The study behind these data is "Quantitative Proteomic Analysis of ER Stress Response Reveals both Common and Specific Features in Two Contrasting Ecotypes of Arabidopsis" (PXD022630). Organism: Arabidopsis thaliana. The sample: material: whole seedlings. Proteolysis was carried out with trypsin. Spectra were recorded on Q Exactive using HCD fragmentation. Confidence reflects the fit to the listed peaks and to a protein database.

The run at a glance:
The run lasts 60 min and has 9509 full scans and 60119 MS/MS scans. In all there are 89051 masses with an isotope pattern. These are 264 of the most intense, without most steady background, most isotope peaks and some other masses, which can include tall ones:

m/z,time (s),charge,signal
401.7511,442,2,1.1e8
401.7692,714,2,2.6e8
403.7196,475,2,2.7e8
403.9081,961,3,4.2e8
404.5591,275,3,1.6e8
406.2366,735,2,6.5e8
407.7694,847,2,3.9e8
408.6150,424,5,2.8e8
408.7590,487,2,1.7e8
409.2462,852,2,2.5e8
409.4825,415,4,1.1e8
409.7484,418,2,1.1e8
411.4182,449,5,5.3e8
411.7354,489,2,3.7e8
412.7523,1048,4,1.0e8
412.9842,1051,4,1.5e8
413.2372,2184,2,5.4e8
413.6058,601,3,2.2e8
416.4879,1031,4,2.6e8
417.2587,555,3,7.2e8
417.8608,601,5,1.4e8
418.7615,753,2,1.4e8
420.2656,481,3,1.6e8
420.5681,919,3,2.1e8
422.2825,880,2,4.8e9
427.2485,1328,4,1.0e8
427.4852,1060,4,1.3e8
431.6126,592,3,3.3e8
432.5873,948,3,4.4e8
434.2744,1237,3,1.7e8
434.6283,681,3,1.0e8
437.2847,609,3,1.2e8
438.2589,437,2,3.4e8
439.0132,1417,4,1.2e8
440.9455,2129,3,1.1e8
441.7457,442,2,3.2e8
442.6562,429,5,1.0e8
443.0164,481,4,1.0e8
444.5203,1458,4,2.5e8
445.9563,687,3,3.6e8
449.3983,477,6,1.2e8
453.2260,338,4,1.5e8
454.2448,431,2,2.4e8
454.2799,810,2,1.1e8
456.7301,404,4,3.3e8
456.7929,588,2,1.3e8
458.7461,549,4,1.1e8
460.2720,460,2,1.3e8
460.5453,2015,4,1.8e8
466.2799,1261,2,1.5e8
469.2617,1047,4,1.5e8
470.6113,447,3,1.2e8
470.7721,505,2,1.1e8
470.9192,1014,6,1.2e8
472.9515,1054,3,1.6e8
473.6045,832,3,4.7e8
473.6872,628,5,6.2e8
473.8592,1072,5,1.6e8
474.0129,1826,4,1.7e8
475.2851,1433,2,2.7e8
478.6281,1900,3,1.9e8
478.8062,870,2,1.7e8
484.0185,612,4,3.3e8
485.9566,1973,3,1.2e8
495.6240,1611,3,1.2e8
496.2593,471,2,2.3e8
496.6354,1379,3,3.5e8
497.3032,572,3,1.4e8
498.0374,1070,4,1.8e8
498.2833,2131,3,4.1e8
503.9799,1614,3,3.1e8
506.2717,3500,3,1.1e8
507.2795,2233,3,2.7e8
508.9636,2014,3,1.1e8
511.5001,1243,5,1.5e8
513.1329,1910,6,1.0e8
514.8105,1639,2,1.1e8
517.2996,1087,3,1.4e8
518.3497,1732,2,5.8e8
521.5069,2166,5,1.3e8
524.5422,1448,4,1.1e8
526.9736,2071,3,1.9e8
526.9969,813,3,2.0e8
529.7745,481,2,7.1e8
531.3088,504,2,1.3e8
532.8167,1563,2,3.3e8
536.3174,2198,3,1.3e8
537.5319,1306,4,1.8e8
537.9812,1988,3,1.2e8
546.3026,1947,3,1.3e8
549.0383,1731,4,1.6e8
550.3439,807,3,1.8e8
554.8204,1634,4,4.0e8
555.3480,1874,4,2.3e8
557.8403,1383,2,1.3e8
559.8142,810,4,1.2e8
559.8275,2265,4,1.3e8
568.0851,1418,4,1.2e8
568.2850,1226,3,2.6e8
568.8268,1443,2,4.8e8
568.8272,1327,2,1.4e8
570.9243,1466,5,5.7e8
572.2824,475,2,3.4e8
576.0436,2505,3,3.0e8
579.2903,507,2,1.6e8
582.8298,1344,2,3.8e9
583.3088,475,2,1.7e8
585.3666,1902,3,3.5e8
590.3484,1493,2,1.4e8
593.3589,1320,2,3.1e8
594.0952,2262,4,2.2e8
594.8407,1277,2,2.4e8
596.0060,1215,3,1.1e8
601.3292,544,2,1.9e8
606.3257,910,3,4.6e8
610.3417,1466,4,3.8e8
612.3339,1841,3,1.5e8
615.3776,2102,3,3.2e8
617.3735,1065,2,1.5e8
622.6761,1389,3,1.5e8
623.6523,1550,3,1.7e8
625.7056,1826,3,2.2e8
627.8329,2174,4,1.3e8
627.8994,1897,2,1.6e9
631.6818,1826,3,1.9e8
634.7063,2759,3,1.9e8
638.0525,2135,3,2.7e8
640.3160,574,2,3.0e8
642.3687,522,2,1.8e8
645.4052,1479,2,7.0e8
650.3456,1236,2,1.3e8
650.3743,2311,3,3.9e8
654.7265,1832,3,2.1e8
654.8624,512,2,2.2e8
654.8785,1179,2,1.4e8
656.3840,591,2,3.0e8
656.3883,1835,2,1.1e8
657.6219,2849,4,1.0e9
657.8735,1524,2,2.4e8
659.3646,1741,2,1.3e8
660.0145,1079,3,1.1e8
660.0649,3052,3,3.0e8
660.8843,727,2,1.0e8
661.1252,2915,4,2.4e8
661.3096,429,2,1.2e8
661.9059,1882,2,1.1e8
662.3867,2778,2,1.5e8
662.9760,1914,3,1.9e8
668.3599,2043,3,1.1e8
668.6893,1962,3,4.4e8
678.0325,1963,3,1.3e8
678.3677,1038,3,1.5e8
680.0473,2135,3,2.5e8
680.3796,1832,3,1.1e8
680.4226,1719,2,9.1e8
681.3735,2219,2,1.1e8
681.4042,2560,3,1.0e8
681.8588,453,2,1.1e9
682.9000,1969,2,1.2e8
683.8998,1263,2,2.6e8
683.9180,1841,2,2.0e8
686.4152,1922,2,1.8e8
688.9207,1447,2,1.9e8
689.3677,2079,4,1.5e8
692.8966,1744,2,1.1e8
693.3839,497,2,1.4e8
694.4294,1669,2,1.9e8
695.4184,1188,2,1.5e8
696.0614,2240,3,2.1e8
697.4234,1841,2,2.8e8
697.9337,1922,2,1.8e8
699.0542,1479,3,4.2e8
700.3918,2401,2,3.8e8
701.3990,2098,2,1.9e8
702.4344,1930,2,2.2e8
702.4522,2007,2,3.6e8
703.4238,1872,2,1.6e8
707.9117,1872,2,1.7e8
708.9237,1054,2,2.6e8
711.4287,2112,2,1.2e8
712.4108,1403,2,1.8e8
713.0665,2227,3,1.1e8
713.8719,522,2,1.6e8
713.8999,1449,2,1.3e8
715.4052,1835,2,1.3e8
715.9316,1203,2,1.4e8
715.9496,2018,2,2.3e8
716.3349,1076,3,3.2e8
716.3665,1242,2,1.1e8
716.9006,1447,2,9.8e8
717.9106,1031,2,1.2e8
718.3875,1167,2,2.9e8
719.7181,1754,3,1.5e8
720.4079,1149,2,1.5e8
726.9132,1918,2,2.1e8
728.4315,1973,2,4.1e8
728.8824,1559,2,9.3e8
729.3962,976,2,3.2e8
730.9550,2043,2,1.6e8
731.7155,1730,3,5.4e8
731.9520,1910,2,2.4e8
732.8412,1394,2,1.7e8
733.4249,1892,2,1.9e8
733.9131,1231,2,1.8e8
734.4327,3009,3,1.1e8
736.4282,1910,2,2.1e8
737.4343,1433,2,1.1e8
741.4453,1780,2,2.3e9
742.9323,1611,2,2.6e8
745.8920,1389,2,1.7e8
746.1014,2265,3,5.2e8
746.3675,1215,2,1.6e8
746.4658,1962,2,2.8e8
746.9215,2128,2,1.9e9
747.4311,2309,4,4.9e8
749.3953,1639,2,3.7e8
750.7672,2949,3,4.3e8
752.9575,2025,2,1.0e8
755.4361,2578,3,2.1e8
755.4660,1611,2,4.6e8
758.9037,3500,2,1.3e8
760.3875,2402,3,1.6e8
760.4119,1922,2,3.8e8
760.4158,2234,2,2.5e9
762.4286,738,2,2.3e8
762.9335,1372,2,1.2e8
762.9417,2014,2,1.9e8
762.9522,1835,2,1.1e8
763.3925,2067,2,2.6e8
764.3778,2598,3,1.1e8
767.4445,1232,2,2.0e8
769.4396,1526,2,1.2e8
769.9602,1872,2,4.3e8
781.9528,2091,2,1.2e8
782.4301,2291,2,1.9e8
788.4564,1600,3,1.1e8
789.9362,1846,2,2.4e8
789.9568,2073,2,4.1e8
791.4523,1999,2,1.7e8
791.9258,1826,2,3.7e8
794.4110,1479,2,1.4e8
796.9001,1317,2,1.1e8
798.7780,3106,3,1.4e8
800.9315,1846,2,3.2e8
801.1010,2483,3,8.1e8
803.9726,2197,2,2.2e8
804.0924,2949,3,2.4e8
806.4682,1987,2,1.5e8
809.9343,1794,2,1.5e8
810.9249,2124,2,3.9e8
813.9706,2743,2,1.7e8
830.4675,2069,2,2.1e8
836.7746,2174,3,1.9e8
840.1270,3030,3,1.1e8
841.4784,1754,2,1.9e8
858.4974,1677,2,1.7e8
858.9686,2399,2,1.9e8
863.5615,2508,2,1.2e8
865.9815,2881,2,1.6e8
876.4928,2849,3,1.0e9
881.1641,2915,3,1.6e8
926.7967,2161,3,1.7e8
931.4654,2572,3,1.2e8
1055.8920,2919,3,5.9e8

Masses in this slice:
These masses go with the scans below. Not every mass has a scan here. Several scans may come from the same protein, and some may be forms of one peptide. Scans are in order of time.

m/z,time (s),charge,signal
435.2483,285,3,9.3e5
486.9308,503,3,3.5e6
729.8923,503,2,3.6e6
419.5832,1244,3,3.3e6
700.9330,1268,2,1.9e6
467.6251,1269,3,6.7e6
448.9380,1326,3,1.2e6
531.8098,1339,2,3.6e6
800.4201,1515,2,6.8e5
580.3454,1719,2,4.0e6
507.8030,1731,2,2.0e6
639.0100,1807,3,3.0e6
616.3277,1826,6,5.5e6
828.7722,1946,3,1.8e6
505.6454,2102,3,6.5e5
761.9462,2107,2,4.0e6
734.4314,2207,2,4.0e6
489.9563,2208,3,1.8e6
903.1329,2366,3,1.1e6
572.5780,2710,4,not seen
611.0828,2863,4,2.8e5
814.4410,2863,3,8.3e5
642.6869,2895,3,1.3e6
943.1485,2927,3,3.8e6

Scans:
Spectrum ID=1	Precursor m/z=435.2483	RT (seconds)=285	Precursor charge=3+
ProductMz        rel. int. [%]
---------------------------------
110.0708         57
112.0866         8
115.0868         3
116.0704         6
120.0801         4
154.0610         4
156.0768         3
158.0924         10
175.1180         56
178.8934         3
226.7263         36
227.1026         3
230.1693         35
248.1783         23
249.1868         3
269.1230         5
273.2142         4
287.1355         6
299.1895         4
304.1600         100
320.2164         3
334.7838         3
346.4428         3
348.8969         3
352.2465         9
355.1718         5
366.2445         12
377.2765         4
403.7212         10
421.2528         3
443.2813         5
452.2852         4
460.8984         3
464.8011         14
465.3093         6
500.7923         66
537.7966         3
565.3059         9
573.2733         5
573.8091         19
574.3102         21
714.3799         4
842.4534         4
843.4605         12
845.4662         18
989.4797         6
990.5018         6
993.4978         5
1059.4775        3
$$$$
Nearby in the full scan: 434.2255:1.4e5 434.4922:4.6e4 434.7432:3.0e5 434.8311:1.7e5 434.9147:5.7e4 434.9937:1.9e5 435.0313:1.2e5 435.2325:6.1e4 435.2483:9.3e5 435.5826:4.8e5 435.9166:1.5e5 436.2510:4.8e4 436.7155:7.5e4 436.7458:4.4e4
What each peak is: R-NH3 immonium (112.0866); y1-NH3 (158.0924); y1 (175.1180); whole tag (230.1693); y5^2 (287.1355); y2 (304.1600); b3^2 (366.2445); b5^2 (443.2813); b6^2 (500.7923); b7^2 (565.3059)
First choice: (tmt)-GSK(tmt)PGDER 65%; other 35%
Source protein: Protein MANNAN SYNTHESIS-RELATED 1 (MSR1, Q9LU40), if the peptide is right

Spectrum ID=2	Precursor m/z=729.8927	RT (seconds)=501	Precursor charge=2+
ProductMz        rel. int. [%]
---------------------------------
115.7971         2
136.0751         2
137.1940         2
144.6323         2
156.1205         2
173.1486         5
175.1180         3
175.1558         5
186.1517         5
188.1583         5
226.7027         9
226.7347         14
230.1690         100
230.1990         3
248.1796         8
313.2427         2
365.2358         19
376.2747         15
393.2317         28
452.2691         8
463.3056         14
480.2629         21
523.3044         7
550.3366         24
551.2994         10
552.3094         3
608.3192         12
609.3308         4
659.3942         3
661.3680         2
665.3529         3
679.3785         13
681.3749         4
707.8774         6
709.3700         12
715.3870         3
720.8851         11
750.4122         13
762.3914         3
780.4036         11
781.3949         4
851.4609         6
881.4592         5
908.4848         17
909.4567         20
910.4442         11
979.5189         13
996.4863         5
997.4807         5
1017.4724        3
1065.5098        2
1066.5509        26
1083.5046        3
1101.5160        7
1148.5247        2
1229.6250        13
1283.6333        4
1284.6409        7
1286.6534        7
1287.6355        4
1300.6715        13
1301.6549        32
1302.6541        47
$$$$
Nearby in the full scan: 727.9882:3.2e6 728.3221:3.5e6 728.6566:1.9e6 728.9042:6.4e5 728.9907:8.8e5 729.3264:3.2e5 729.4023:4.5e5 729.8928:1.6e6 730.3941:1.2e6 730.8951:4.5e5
What each peak is: Y immonium (136.0751); whole tag (230.1690); a1 (365.2358); y1 (376.2747); b1 (393.2317); a2 (452.2691); y2 (463.3056); b2 (480.2629); a3 (523.3044); y3 (550.3366); b3 (551.2994); b3 M+1 (552.3094); b4 (608.3192); b4 M+1 (609.3308); y4-H2O (661.3680); y4 (679.3785); a5 (681.3749); b5 (709.3700); prec-H2O^2 (720.8851); y5 (750.4122); b6-H2O (762.3914); b6 (780.4036); b6 M+1 (781.3949); y6 (851.4609); y7 (908.4848); y8 (979.5189); b8 (996.4863); b8 M+1 (997.4807); y9 (1066.5509); b9 (1083.5046)
First choice: (tmt)-YSAGTAESSK(tmt) 99%
Source protein: Endoglucanase 25 (KOR, Q38890)

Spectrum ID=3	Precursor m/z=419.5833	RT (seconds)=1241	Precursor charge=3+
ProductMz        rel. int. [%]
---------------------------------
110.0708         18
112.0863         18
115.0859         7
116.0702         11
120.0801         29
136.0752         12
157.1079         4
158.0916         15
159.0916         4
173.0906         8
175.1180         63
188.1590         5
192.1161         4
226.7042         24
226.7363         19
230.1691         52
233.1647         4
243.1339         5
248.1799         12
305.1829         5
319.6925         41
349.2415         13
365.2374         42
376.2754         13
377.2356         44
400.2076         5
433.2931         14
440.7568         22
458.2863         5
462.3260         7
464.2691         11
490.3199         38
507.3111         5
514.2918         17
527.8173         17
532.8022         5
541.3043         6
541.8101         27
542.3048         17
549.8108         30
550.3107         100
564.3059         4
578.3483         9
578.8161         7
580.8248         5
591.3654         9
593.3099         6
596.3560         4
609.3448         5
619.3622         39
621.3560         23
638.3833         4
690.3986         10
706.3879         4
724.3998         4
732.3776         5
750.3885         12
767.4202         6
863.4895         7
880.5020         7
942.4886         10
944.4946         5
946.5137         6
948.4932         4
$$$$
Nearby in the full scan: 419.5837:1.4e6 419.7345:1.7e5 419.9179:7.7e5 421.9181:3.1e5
What each peak is: nothing assigned
First choice: no peptide assigned

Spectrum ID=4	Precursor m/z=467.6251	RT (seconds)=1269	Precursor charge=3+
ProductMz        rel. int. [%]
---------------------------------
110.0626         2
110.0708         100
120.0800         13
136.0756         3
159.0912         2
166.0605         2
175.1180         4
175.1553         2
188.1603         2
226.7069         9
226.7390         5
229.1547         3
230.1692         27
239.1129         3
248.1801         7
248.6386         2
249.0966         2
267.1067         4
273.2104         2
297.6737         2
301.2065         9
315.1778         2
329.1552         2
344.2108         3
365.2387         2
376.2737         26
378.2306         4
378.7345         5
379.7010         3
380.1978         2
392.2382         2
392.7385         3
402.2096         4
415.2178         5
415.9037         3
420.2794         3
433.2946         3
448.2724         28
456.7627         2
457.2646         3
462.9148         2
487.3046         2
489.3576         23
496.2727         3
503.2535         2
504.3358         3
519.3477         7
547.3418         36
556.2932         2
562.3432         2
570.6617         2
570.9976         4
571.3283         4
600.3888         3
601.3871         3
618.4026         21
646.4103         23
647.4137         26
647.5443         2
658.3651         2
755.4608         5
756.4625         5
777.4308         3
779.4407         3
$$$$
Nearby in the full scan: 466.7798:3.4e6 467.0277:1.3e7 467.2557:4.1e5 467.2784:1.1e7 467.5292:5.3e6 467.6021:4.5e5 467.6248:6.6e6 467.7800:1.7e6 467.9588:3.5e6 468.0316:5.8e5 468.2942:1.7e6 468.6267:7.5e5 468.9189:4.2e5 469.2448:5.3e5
What each peak is: H immonium (110.0708); F immonium (120.0800); whole tag (230.1692); int(HE-CO) (239.1129); int(HE-H2O) (249.0966); int(HE) (267.1067); a1 (273.2104); b1 (301.2065); y1 (376.2737); y4^2 (378.2306); int(HEL) (380.1978); b5^2 (392.2382); a2 (420.2794); b2 (448.2724); b6^2 (456.7627); y2 (489.3576); a3 (519.3477); b3 (547.3418); y3-H2O (600.3888); y3 (618.4026); b4 (646.4103); y4 (755.4608)
First choice: (tmt)-AFVVHELK(tmt) 99%
Source protein: Superoxide dismutase [Cu-Zn] 2, chloroplastic (CSD2, O78310)

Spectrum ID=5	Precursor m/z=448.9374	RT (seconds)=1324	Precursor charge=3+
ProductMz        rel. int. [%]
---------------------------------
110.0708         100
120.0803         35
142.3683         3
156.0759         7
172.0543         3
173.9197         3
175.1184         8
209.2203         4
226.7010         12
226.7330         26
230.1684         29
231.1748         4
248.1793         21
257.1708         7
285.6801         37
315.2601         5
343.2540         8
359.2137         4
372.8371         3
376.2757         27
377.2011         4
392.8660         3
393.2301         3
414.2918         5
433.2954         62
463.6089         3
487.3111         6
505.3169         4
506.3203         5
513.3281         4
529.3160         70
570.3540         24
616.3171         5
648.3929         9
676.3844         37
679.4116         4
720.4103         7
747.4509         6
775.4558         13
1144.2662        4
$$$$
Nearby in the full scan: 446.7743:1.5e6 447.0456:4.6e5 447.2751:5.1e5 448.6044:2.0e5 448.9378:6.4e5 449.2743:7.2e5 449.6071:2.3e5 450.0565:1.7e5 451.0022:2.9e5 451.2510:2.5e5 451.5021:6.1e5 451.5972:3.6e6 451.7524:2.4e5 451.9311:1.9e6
What each peak is: H immonium (110.0708); F immonium (120.0803); whole tag (230.1684); whole tag M+1 (231.1748); y3^2 (285.6801); a1 (315.2601); b1 (343.2540); y1 (376.2757); b2 (414.2918); y2 (433.2954); b3 (529.3160); y3 (570.3540); a4 (648.3929); b4 (676.3844); a5 (747.4509); b5 (775.4558)
First choice: (tmt)-IADFVHGK(tmt) 99%
Source protein: Probable uridine nucleosidase 2 (URH2, Q8LAC4)

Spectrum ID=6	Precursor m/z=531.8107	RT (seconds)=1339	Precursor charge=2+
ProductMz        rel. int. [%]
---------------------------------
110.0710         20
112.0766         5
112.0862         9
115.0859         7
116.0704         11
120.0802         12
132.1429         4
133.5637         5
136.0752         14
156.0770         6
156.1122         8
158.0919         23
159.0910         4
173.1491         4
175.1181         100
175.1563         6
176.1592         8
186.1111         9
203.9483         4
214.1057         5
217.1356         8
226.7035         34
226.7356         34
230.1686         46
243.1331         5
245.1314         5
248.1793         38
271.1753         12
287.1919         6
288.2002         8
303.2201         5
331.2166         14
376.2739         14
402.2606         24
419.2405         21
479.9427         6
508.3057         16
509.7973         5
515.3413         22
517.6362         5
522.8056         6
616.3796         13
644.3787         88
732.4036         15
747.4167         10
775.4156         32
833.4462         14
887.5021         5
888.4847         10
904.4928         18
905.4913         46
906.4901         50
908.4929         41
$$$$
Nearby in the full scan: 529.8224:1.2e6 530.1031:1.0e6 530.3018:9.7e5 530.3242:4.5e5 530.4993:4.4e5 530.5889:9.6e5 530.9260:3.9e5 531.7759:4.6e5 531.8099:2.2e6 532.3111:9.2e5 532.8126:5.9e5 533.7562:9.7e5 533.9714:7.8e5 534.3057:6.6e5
What each peak is: R-NH3 immonium (112.0862); y1-NH3 (158.0919); y1 (175.1181); int(ML-CO) (217.1356); whole tag (230.1686); int(LE) (243.1331); int(ML) (245.1314); y2-NH3 (271.1753); y2 (288.2002); a1 (303.2201); b1 (331.2166); b2 (402.2606); y3 (419.2405); b3 (515.3413); prec-H2O^2 (522.8056); a4 (616.3796); b4 (644.3787); y6 (732.4036); a5 (747.4167); b5 (775.4156)
First choice: (tmt)-TALEMLR 99%
Source protein: hypothetical protein (AT9943_LOCUS14341, A0A7G2ETM9)

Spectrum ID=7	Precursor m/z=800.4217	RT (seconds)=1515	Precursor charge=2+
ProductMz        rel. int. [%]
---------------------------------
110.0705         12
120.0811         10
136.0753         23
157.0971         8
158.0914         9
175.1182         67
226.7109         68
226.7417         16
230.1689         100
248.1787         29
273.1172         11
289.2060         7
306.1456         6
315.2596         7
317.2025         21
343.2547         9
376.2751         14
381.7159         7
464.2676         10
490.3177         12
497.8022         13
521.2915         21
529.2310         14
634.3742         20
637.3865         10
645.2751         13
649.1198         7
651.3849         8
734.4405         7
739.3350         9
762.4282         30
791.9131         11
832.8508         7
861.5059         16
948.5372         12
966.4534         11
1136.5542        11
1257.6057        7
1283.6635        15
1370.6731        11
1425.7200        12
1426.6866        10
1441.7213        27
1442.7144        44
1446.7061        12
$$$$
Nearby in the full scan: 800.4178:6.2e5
What each peak is: F immonium (120.0811); Y immonium (136.0753); y1-NH3 (158.0914); y1 (175.1182); whole tag (230.1689); y2-NH3 (273.1172); a1 (289.2060); b1 (317.2025); b2 (464.2676); b3 (521.2915); b4 (634.3742); a5 (734.4405); y7 (739.3350); b5 (762.4282); prec-NH3^2 (791.9131); b6 (861.5059); b7 (948.5372); y9 (966.4534); y11 (1136.5542); y12 (1283.6635); b12 (1425.7200)
First choice: (tmt)-SFGLQVSAAGYDR 90%
Source protein: Dihydrolipoyl dehydrogenase 1, chloroplastic (LPD1, A8MS68)

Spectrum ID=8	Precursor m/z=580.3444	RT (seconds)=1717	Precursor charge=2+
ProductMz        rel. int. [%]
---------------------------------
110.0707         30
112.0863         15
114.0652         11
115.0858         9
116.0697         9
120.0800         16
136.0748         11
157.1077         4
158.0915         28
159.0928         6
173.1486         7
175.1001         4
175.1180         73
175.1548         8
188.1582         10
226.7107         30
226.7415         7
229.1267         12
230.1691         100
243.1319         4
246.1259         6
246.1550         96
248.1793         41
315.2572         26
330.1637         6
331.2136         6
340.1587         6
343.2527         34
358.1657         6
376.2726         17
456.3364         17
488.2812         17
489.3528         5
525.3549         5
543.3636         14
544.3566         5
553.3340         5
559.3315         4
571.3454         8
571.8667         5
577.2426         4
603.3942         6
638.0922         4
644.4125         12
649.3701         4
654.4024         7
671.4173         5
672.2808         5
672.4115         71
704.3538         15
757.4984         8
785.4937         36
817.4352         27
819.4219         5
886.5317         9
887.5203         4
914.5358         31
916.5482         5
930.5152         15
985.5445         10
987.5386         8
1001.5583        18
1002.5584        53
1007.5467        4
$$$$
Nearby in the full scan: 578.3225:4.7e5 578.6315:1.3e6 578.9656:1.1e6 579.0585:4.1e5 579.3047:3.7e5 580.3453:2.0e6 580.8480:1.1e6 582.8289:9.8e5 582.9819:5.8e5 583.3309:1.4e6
What each peak is: R-NH3 immonium (112.0863); y1-H2O (157.1077); y1-NH3 (158.0915); y1-NH3 M+1 (159.0928); y1 (175.1180); y2-NH3 (229.1267); whole tag (230.1691); int(EL) (243.1319); y2 (246.1550); a1 (315.2572); int(LSE) (330.1637); b1 (343.2527); b2 (456.3364); y4 (488.2812); b3-H2O (525.3549); b3 (543.3636); prec-H2O^2 (571.3454); a4 (644.4125); b4-H2O (654.4024); b4 (672.4115); y6 (704.3538); a5 (757.4984); b5 (785.4937); y7 (817.4352); a6 (886.5317); a6 M+1 (887.5203); b6 (914.5358)
First choice: (tmt)-LLSELEAR 99%
Source protein: Histone deacetylase 15 (HDA15, Q8GXJ1)

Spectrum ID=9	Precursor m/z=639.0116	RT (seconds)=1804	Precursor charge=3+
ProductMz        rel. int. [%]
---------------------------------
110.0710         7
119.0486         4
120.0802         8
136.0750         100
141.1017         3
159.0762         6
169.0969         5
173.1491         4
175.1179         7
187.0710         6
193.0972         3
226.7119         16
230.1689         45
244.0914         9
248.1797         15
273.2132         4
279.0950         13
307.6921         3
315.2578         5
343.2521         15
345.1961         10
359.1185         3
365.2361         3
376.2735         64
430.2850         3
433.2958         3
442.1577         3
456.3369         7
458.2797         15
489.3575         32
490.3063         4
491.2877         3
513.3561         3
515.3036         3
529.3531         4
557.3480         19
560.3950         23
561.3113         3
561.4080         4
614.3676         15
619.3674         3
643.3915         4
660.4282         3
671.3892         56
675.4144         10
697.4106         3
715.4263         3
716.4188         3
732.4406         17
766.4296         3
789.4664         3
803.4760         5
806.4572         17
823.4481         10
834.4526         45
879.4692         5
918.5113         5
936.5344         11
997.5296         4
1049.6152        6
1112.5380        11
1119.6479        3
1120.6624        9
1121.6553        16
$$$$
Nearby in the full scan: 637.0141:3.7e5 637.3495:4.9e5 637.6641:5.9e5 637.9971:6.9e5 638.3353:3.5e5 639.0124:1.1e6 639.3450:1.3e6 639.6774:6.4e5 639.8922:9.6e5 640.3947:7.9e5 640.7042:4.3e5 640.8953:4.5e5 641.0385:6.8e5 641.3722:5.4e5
What each peak is: Y immonium (136.0750); int(DA-CO) (159.0762); int(DA) (187.0710); whole tag (230.1689); int(DAG) (244.0914); int(YD) (279.0950); b1 (345.1961); int(DAGD) (359.1185); y1 (376.2735); a2 (430.2850); int(YYD) (442.1577); b2 (458.2797); y2 (489.3575); a3 (529.3531); b3 (557.3480); y3 (560.3950); y3 M+1 (561.4080); b4 (614.3676); a5 (643.3915); b5 (671.3892); y4 (675.4144); y5 (732.4406); y6 (803.4760); a6 (806.4572); b6 (834.4526); y7 (918.5113); b8 (1112.5380)
First choice: (tmt)-DLVGGYYDAGDAIK(tmt) 99%
Source protein: Endoglucanase 25 (KOR, Q38890)

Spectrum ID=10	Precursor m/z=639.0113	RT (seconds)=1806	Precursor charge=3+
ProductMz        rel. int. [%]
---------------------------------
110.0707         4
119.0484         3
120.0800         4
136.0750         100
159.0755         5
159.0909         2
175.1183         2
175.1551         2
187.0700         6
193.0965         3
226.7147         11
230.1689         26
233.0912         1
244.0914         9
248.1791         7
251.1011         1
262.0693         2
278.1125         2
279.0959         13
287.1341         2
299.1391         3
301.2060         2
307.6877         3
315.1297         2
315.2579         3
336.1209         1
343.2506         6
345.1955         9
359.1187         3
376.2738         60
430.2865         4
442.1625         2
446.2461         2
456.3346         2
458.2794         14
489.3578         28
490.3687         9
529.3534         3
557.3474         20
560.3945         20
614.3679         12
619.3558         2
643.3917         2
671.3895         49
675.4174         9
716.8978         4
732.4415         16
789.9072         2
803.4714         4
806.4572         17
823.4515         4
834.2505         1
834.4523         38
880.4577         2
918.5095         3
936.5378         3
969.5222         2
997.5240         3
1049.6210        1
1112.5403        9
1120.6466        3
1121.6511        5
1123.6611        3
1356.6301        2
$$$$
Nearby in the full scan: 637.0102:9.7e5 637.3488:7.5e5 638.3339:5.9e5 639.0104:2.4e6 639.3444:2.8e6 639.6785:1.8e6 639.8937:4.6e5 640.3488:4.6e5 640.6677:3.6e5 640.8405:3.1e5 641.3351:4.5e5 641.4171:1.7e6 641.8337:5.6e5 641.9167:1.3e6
Same precursor as scan 9 and at about the same time. Recurring here: scan 9's b8, y1, y2, y3, y4, y5, y6 and y7.
What each peak is: Y immonium (136.0750); int(DA-CO) (159.0755); int(DA) (187.0700); whole tag (230.1689); int(DAG) (244.0914); int(YD-CO) (251.1011); int(GGY) (278.1125); int(YD) (279.0959); int(AGDA) (315.1297); b1 (345.1955); int(DAGD) (359.1187); y1 (376.2738); a2 (430.2865); int(YYD) (442.1625); b2 (458.2794); y2 (489.3578); y2 M+1 (490.3687); a3 (529.3534); b3 (557.3474); y3 (560.3945); b4 (614.3679); a5 (643.3917); b5 (671.3895); y4 (675.4174); y5 (732.4415); y6 (803.4714); a6 (806.4572); b6 (834.4523); y7 (918.5095); a7 (969.5222); b7 (997.5240); b8 (1112.5403)
First choice: (tmt)-DLVGGYYDAGDAIK(tmt) 99%
Source protein: Endoglucanase 25 (KOR, Q38890)

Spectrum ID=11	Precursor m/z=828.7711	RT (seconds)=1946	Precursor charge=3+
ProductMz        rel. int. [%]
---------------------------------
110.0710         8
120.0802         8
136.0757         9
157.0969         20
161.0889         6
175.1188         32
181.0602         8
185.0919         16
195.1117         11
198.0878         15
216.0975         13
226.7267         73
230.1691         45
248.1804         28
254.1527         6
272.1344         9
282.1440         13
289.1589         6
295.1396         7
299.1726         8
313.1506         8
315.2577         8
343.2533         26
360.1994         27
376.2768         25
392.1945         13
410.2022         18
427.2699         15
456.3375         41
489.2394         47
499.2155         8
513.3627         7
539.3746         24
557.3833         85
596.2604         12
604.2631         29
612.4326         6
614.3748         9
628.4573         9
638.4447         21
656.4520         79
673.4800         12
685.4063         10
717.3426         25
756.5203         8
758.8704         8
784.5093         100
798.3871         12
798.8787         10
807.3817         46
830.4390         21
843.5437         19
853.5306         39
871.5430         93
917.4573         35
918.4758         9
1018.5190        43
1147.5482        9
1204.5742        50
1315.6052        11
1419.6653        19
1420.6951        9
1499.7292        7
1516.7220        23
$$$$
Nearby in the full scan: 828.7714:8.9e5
What each peak is: int(SP-CO) (157.0969); y1 (175.1188); int(SP) (185.0919); int(PP) (195.1117); int(QS-H2O) (198.0878); int(QS) (216.0975); whole tag (230.1691); y2-NH3 (272.1344); int(SPP) (282.1440); y2 (289.1589); int(QSP-H2O) (295.1396); int(QSP) (313.1506); a1 (315.2577); b1 (343.2533); y3 (360.1994); int(QSPP) (410.2022); b2 (456.3375); y4 (489.2394); int(PSQGE) (499.2155); b3-H2O (539.3746); b3 (557.3833); int(PPSQGE) (596.2604); y5 (604.2631); a4 (628.4573); b4-H2O (638.4447); b4 (656.4520); y6 (717.3426); a5 (756.5203); y14^2 (758.8704); b5 (784.5093); y15-H2O^2 (798.3871); y15-NH3^2 (798.8787); y15^2 (807.3817); y7 (830.4390); a6 (843.5437); b6-H2O (853.5306); b6 (871.5430); y8 (917.4573); y8 M+1 (918.4758); y9 (1018.5190); y10 (1147.5482); y11 (1204.5742); y12-NH3 (1315.6052); y13 (1419.6653); y14 (1516.7220)
First choice: (tmt)-LLTVQSPPSQGETSLIDEANR 99%
Source protein: Retinal-binding protein (TOPTELOMERE.1, F4K7W6)

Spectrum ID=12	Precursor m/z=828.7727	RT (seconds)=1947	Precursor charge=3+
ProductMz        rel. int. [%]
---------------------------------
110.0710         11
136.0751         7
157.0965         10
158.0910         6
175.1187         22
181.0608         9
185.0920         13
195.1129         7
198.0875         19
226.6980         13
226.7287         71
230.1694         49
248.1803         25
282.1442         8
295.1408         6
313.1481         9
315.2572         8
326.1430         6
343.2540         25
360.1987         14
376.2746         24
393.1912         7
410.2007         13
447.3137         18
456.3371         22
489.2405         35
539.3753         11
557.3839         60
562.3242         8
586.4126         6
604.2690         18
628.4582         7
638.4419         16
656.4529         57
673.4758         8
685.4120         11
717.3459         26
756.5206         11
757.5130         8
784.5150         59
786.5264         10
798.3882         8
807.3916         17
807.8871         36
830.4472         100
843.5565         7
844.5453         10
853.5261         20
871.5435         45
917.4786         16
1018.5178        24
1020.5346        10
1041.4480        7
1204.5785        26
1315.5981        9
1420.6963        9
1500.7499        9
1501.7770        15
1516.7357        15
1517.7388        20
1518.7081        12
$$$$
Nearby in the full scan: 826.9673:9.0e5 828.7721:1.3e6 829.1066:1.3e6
The same precursor as scan 11 and at about the same time. The peaks in common include that scan's y3, y4, y5, y6, y9, y11, y14 and y15^2.
What each peak is: int(SP-CO) (157.0965); y1-NH3 (158.0910); y1 (175.1187); int(SP) (185.0920); int(PP) (195.1129); whole tag (230.1694); int(SPP) (282.1442); int(QSP-H2O) (295.1408); int(QSP) (313.1481); a1 (315.2572); b1 (343.2540); y3 (360.1987); int(QSPP) (410.2007); b2 (456.3371); y4 (489.2405); b3-H2O (539.3753); b3 (557.3839); y5 (604.2690); a4 (628.4582); b4-H2O (638.4419); b4 (656.4529); y6 (717.3459); a5 (756.5206); a5 M+1 (757.5130); b5 (784.5150); y15-H2O^2 (798.3882); y15^2 (807.3916); a6 (843.5565); b6-H2O (853.5261); b6 (871.5435); y9 (1018.5178); y11 (1204.5785); y12-NH3 (1315.5981); y14 (1516.7357); y14 M+1 (1517.7388)
First choice: (tmt)-LLTVQSPPSQGETSLIDEANR 99%
Source protein: Retinal-binding protein (TOPTELOMERE.1, F4K7W6)

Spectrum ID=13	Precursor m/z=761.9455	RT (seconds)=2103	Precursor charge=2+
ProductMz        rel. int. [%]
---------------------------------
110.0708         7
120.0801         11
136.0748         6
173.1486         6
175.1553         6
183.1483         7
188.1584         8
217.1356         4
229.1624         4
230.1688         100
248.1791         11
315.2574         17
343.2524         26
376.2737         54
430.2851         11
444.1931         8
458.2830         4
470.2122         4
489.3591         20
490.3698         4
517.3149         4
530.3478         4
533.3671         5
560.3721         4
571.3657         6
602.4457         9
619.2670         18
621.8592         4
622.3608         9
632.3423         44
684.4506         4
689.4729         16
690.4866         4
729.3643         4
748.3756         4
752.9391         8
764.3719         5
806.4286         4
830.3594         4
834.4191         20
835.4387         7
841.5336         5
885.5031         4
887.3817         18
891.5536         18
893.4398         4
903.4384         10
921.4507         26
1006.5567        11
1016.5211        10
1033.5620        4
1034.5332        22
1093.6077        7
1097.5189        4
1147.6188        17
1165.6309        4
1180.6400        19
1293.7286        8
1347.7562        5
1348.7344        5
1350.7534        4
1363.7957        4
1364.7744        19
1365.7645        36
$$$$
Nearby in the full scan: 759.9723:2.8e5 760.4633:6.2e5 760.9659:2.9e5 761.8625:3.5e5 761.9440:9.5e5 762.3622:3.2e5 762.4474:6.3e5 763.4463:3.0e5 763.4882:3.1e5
What each peak is: whole tag (230.1688); a1 (315.2574); b1 (343.2524); y1 (376.2737); b2 (430.2851); y2 (489.3591); y2 M+1 (490.3698); b3 (517.3149); y3 (602.4457); b4 (632.3423); y4 (689.4729); y4 M+1 (690.4866); prec-H2O^2 (752.9391); a6 (806.4286); b6 (834.4191); y6 (891.5536); b7-H2O (903.4384); b7 (921.4507); b8-H2O (1016.5211); b8 (1034.5332); y8 (1093.6077); b9 (1147.6188); y9 (1180.6400)
First choice: (tmt)-LSSDMASLIK(tmt) 99%
Source protein: Retinal-binding protein (TOPTELOMERE.1, F4K7W6)

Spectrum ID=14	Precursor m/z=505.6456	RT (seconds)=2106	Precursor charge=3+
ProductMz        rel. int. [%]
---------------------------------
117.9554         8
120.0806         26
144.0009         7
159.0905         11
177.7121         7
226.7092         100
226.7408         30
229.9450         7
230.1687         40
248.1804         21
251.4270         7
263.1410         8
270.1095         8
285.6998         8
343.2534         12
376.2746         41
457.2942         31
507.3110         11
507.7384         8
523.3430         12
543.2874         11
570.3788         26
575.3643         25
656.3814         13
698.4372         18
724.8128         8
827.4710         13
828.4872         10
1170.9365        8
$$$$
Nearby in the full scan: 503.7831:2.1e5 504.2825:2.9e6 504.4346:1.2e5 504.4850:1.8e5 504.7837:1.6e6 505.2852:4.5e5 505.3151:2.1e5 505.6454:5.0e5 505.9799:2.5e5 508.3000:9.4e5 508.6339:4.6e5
What each peak is: whole tag (230.1687); y1 (376.2746); b2 (457.2942); b3 (570.3788); y3 (575.3643); b4 (698.4372); b5 (827.4710); b5 M+1 (828.4872)
First choice: (tmt)-NLLQEIAQK(tmt) 99%
Source protein: Double-stranded RNA-binding protein 4 (DBR4, Q8H1D4)

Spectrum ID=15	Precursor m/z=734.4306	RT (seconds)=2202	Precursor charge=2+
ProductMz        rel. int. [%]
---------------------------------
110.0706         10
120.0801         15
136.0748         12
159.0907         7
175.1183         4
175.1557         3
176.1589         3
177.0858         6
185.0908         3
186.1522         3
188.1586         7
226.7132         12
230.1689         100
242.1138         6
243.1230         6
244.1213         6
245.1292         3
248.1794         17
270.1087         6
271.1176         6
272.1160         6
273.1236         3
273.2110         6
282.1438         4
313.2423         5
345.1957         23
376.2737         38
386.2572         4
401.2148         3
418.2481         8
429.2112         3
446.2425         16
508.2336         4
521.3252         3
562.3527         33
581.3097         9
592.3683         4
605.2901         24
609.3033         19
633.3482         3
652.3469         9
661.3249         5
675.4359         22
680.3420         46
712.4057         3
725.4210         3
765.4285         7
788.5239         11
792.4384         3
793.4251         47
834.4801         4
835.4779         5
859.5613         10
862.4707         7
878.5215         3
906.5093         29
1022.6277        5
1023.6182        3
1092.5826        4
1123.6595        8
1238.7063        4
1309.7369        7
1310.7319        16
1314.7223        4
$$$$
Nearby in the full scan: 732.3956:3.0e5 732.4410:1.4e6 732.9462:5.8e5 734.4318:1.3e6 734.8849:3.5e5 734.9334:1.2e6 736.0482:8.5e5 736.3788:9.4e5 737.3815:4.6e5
What each peak is: Y immonium (136.0748); W immonium (159.0907); whole tag (230.1689); b1 (345.1957); y1 (376.2737); a2 (418.2481); b2 (446.2425); y2 (562.3527); a3 (581.3097); b3 (609.3033); a4 (652.3469); y3 (675.4359); b4 (680.3420); prec-H2O^2 (725.4210); a5 (765.4285); y4 (788.5239); b5 (793.4251); y5 (859.5613); a6 (878.5215); b6 (906.5093); y6 (1022.6277); y6 M+1 (1023.6182); b7 (1092.5826); y7 (1123.6595)
First choice: (tmt)-DTYALLWK(tmt) 99%
Source protein: Retinal-binding protein (TOPTELOMERE.1, F4K7W6)

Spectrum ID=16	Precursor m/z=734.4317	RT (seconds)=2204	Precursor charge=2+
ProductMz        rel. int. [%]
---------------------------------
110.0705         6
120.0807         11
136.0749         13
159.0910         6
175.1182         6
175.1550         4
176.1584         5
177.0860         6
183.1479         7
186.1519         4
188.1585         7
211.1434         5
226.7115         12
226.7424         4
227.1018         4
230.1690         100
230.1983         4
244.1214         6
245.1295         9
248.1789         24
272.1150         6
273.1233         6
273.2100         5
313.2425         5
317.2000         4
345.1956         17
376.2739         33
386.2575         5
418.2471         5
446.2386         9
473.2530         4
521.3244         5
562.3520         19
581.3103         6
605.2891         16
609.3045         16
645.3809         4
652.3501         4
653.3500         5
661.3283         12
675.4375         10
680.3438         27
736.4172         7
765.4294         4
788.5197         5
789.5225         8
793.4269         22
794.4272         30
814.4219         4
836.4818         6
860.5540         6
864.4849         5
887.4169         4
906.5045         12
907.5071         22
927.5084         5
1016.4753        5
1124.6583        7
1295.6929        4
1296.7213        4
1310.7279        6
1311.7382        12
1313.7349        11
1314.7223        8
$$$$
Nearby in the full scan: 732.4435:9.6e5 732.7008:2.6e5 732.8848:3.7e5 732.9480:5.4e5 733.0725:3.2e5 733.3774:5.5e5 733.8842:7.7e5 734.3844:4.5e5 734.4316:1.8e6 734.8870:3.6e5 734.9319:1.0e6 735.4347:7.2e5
The same precursor as scan 15 and at about the same time. Shared peaks include scan 15's b3, b4, b5, b6, y1, y2, y3 and y4.
What each peak is: Y immonium (136.0749); W immonium (159.0910); whole tag (230.1690); a1 (317.2000); b1 (345.1956); y1 (376.2739); a2 (418.2471); b2 (446.2386); y2 (562.3520); a3 (581.3103); b3 (609.3045); a4 (652.3501); y3 (675.4375); b4 (680.3438); a5 (765.4294); y4 (788.5197); b5 (793.4269); b6 (906.5045)
First choice: (tmt)-DTYALLWK(tmt) 99%
Source protein: Retinal-binding protein (TOPTELOMERE.1, F4K7W6)

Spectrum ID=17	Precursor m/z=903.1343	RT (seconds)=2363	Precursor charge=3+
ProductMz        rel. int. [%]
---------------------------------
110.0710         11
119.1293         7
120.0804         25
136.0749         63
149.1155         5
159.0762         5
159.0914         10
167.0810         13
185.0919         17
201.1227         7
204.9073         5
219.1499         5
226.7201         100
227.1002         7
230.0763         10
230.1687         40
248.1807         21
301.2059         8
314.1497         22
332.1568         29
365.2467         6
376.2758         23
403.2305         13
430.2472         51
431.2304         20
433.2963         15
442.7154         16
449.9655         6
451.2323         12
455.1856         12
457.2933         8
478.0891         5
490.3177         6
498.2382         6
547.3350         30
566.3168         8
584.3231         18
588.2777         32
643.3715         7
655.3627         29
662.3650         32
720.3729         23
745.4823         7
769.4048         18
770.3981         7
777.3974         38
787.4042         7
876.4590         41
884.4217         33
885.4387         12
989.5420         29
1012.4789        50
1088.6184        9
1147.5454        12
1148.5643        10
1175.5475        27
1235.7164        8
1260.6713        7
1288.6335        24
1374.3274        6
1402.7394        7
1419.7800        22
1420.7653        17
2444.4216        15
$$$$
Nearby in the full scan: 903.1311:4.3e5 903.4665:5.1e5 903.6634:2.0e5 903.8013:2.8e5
What each peak is: F immonium (120.0804); Y immonium (136.0749); int(PS-H2O) (167.0810); int(PS) (185.0919); int(EP) (227.1002); int(ND) (230.0763); whole tag (230.1687); b1 (301.2059); int(PSF-H2O) (314.1497); int(PSF) (332.1568); y1 (376.2758); b2 (430.2472); int(PSFV) (431.2304); y2 (433.2963); int(PGAND) (455.1856); y3 (547.3350); b4-H2O (566.3168); b4 (584.3231); int(PSFVIV) (643.3715); b5 (655.3627); y4 (662.3650); b6 (769.4048); b6 M+1 (770.3981); y5 (777.3974); y6 (876.4590); b7 (884.4217); b7 M+1 (885.4387); y7 (989.5420); b8 (1012.4789); y8 (1088.6184); a9 (1147.5454); a9 M+1 (1148.5643); b9 (1175.5475); b10 (1288.6335); y11-NH3 (1402.7394); y11 (1419.7800); y11 M+1 (1420.7653)
First choice: (tmt)-AEPGANDQYLPSFVIVDDNGK(tmt) 99%
Source protein: Probable 2,3-bisphosphoglycerate-independent phosphoglycerate mutase 2 (PGM2, Q9M9K1)

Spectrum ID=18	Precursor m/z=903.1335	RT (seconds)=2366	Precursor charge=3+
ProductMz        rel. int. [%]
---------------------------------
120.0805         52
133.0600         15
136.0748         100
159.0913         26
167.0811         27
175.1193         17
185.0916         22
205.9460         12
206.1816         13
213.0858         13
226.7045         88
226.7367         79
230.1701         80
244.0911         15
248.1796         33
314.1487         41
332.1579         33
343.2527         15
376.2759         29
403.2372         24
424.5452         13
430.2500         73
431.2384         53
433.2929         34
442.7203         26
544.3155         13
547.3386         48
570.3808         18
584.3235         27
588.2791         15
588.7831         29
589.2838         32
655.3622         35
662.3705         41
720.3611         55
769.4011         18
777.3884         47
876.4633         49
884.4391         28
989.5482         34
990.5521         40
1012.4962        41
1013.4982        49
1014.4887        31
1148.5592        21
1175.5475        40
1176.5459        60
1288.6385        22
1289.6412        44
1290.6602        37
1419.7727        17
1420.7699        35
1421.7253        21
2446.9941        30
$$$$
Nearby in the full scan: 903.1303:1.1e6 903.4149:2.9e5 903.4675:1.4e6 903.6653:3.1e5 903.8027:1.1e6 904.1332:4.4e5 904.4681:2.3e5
The same precursor as scan 17 and at about the same time. Recurring here: that scan's y1, y2, y3, y4, y5, y6, y7 and y11.
What each peak is: F immonium (120.0805); Y immonium (136.0748); whole tag (230.1701); int(PSF-H2O) (314.1487); int(PSF) (332.1579); y1 (376.2759); b2 (430.2500); y2 (433.2929); int(PSFVI) (544.3155); y3 (547.3386); b4 (584.3235); b5 (655.3622); y4 (662.3705); b6 (769.4011); y5 (777.3884); y6 (876.4633); b7 (884.4391); y7 (989.5482); y7 M+1 (990.5521); b8 (1012.4962); b8 M+1 (1013.4982); b8 M+2 (1014.4887); b9 (1175.5475); b10 (1288.6385); y11 (1419.7727)
First choice: (tmt)-AEPGANDQYLPSFVIVDDNGK(tmt) 99%
Source protein: Probable 2,3-bisphosphoglycerate-independent phosphoglycerate mutase 2 (PGM2, Q9M9K1)

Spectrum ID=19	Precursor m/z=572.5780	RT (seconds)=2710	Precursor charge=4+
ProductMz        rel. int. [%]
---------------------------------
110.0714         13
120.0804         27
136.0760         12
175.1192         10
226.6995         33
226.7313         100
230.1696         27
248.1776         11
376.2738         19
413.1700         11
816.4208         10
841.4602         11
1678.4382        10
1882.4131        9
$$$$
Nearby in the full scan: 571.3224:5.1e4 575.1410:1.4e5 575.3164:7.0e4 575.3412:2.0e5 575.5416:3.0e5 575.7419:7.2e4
What each peak is: nothing assigned
First choice: unassigned

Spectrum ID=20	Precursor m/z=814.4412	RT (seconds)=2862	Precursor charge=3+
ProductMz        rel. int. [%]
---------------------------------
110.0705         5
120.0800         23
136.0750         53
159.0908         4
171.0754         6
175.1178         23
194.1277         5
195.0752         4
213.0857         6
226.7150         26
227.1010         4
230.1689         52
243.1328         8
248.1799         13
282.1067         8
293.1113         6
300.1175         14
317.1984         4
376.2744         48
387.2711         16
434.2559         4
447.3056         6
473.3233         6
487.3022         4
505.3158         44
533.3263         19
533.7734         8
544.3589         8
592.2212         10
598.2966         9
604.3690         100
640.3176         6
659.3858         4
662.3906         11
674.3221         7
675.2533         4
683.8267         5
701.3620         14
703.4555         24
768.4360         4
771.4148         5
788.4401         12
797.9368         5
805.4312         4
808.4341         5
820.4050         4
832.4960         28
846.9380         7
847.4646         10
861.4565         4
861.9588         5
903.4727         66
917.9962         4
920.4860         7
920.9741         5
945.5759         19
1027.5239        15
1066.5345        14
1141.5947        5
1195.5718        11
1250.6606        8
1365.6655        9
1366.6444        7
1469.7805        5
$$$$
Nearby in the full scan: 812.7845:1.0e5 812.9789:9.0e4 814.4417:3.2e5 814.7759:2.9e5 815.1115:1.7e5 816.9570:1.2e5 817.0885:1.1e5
What each peak is: F immonium (120.0800); Y immonium (136.0750); whole tag (230.1689); int(IE) (243.1328); int(PSD-H2O) (282.1067); int(YE) (293.1113); int(PSD) (300.1175); y1 (376.2744); b2 (434.2559); y2-H2O (487.3022); y2 (505.3158); b3 (533.3263); int(PSDYE) (592.2212); b4 (604.3690); y4 (703.4555); b6 (788.4401); prec-H2O^3 (808.4341); y5 (832.4960); y13-H2O^2 (861.9588); b7 (903.4727); y6 (945.5759); b8 (1066.5345); b9 (1195.5718)
First choice: (tmt)-GFVAPSDYETSLIEVVEK(tmt) 99%
Source protein: Probable 2,3-bisphosphoglycerate-independent phosphoglycerate mutase 2 (PGM2, Q9M9K1)

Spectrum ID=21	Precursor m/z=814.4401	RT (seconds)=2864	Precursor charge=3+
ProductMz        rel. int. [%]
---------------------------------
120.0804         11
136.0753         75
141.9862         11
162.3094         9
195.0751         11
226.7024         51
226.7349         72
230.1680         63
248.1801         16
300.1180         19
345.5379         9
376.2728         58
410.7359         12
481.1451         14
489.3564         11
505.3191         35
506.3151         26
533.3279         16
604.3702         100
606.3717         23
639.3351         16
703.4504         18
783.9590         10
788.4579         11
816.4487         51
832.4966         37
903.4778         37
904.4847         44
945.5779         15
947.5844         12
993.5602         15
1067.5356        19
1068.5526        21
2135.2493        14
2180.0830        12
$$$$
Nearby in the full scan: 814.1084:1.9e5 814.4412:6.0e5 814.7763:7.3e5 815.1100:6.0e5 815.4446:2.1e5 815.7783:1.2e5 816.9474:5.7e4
The same precursor as scan 20 and at about the same time. The peaks in common include scan 20's b4, b6, b7, y1, y2, y4, y5 and y6.
What each peak is: F immonium (120.0804); Y immonium (136.0753); whole tag (230.1680); int(PSD) (300.1180); y1 (376.2728); y2 (505.3191); b3 (533.3279); b4 (604.3702); y4 (703.4504); b6 (788.4579); y5 (832.4966); b7 (903.4778); y6 (945.5779)
First choice: (tmt)-GFVAPSDYETSLIEVVEK(tmt) 99%
Source protein: Probable 2,3-bisphosphoglycerate-independent phosphoglycerate mutase 2 (PGM2, Q9M9K1)

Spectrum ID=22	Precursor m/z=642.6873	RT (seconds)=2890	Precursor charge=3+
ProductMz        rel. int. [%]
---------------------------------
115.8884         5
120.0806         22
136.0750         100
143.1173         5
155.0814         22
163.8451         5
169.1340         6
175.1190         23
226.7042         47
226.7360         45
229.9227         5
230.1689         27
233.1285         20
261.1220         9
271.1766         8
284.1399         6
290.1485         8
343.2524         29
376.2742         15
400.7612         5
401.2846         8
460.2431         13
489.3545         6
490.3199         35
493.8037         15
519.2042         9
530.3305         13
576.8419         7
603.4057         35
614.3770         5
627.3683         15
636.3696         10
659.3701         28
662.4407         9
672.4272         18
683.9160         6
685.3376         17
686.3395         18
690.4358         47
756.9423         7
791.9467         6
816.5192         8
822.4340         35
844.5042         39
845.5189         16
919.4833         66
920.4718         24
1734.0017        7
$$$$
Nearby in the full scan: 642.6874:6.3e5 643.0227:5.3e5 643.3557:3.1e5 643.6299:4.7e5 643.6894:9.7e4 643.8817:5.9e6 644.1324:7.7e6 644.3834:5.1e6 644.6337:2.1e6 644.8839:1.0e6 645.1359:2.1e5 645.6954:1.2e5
What each peak is: F immonium (120.0806); Y immonium (136.0750); int(PG) (155.0814); y1 (175.1190); whole tag (230.1689); int(YP-CO) (233.1285); int(YP) (261.1220); y2-NH3 (271.1766); b1 (343.2524); y3 (401.2846); y7^2 (460.2431); b2 (490.3199); int(PYEE) (519.2042); y4 (530.3305); b3 (603.4057); y5 (659.3701); a4 (662.4407); b4-H2O (672.4272); b4 (690.4358); a6 (816.5192); y6 (822.4340); b6 (844.5042); b6 M+1 (845.5189); y7 (919.4833); y7 M+1 (920.4718)
First choice: (tmt)-LFLSPGYPYEEILR 99%
Source protein: Endoglucanase 25 (KOR, Q38890)

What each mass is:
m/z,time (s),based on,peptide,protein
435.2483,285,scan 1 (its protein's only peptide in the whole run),(tmt)-GSK(tmt)PGDER (uncertain),"MSR1, if the peptide is right (rests on one peptide)"
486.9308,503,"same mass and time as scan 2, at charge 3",(tmt)-YSAGTAESSK(tmt),KOR
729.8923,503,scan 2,(tmt)-YSAGTAESSK(tmt),KOR
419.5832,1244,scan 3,not assigned,-
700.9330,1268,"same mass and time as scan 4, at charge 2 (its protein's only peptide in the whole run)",(tmt)-AFVVHELK(tmt),CSD2 (rests on one peptide)
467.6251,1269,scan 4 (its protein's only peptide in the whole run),(tmt)-AFVVHELK(tmt),CSD2 (rests on one peptide)
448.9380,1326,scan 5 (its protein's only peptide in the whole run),(tmt)-IADFVHGK(tmt),URH2 (rests on one peptide)
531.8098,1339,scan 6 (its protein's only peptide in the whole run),(tmt)-TALEMLR,hypothetical protein (A0A7G2ETM9) (rests on one peptide)
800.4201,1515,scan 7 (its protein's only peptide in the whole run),(tmt)-SFGLQVSAAGYDR,LPD1 (rests on one peptide)
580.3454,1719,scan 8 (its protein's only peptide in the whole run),(tmt)-LLSELEAR,HDA15 (rests on one peptide)
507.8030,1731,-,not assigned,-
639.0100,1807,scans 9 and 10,(tmt)-DLVGGYYDAGDAIK(tmt),KOR
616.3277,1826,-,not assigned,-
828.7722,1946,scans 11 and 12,(tmt)-LLTVQSPPSQGETSLIDEANR,TOPTELOMERE.1
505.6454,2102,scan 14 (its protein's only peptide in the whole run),(tmt)-NLLQEIAQK(tmt),DBR4 (rests on one peptide)
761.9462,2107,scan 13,(tmt)-LSSDMASLIK(tmt),TOPTELOMERE.1
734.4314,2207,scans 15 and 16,(tmt)-DTYALLWK(tmt),TOPTELOMERE.1
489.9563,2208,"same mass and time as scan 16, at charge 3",(tmt)-DTYALLWK(tmt),TOPTELOMERE.1
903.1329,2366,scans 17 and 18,(tmt)-AEPGANDQYLPSFVIVDDNGK(tmt),PGM2
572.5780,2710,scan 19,not assigned,-
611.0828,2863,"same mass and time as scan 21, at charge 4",(tmt)-GFVAPSDYETSLIEVVEK(tmt),PGM2
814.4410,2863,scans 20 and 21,(tmt)-GFVAPSDYETSLIEVVEK(tmt),PGM2
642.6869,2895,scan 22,(tmt)-LFLSPGYPYEEILR,KOR
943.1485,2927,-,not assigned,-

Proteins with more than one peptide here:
- Scans 2, 9, 10 and 22: 3 peptides of Endoglucanase 25 (KOR, Q38890). These scans cover residues 155-168, 312-321 and 391-404 of its 621 residues.
- Scans 11, 12, 13, 15 and 16: 3 peptides of Retinal-binding protein (TOPTELOMERE.1, F4K7W6). These scans cover residues 34-64 and 181-188 of its 479 residues.
- Scans 17, 18, 20 and 21: 2 peptides of Probable 2,3-bisphosphoglycerate-independent phosphoglycerate mutase 2 (PGM2, Q9M9K1). These scans cover residues 250-270 and 543-560 of its 560 residues.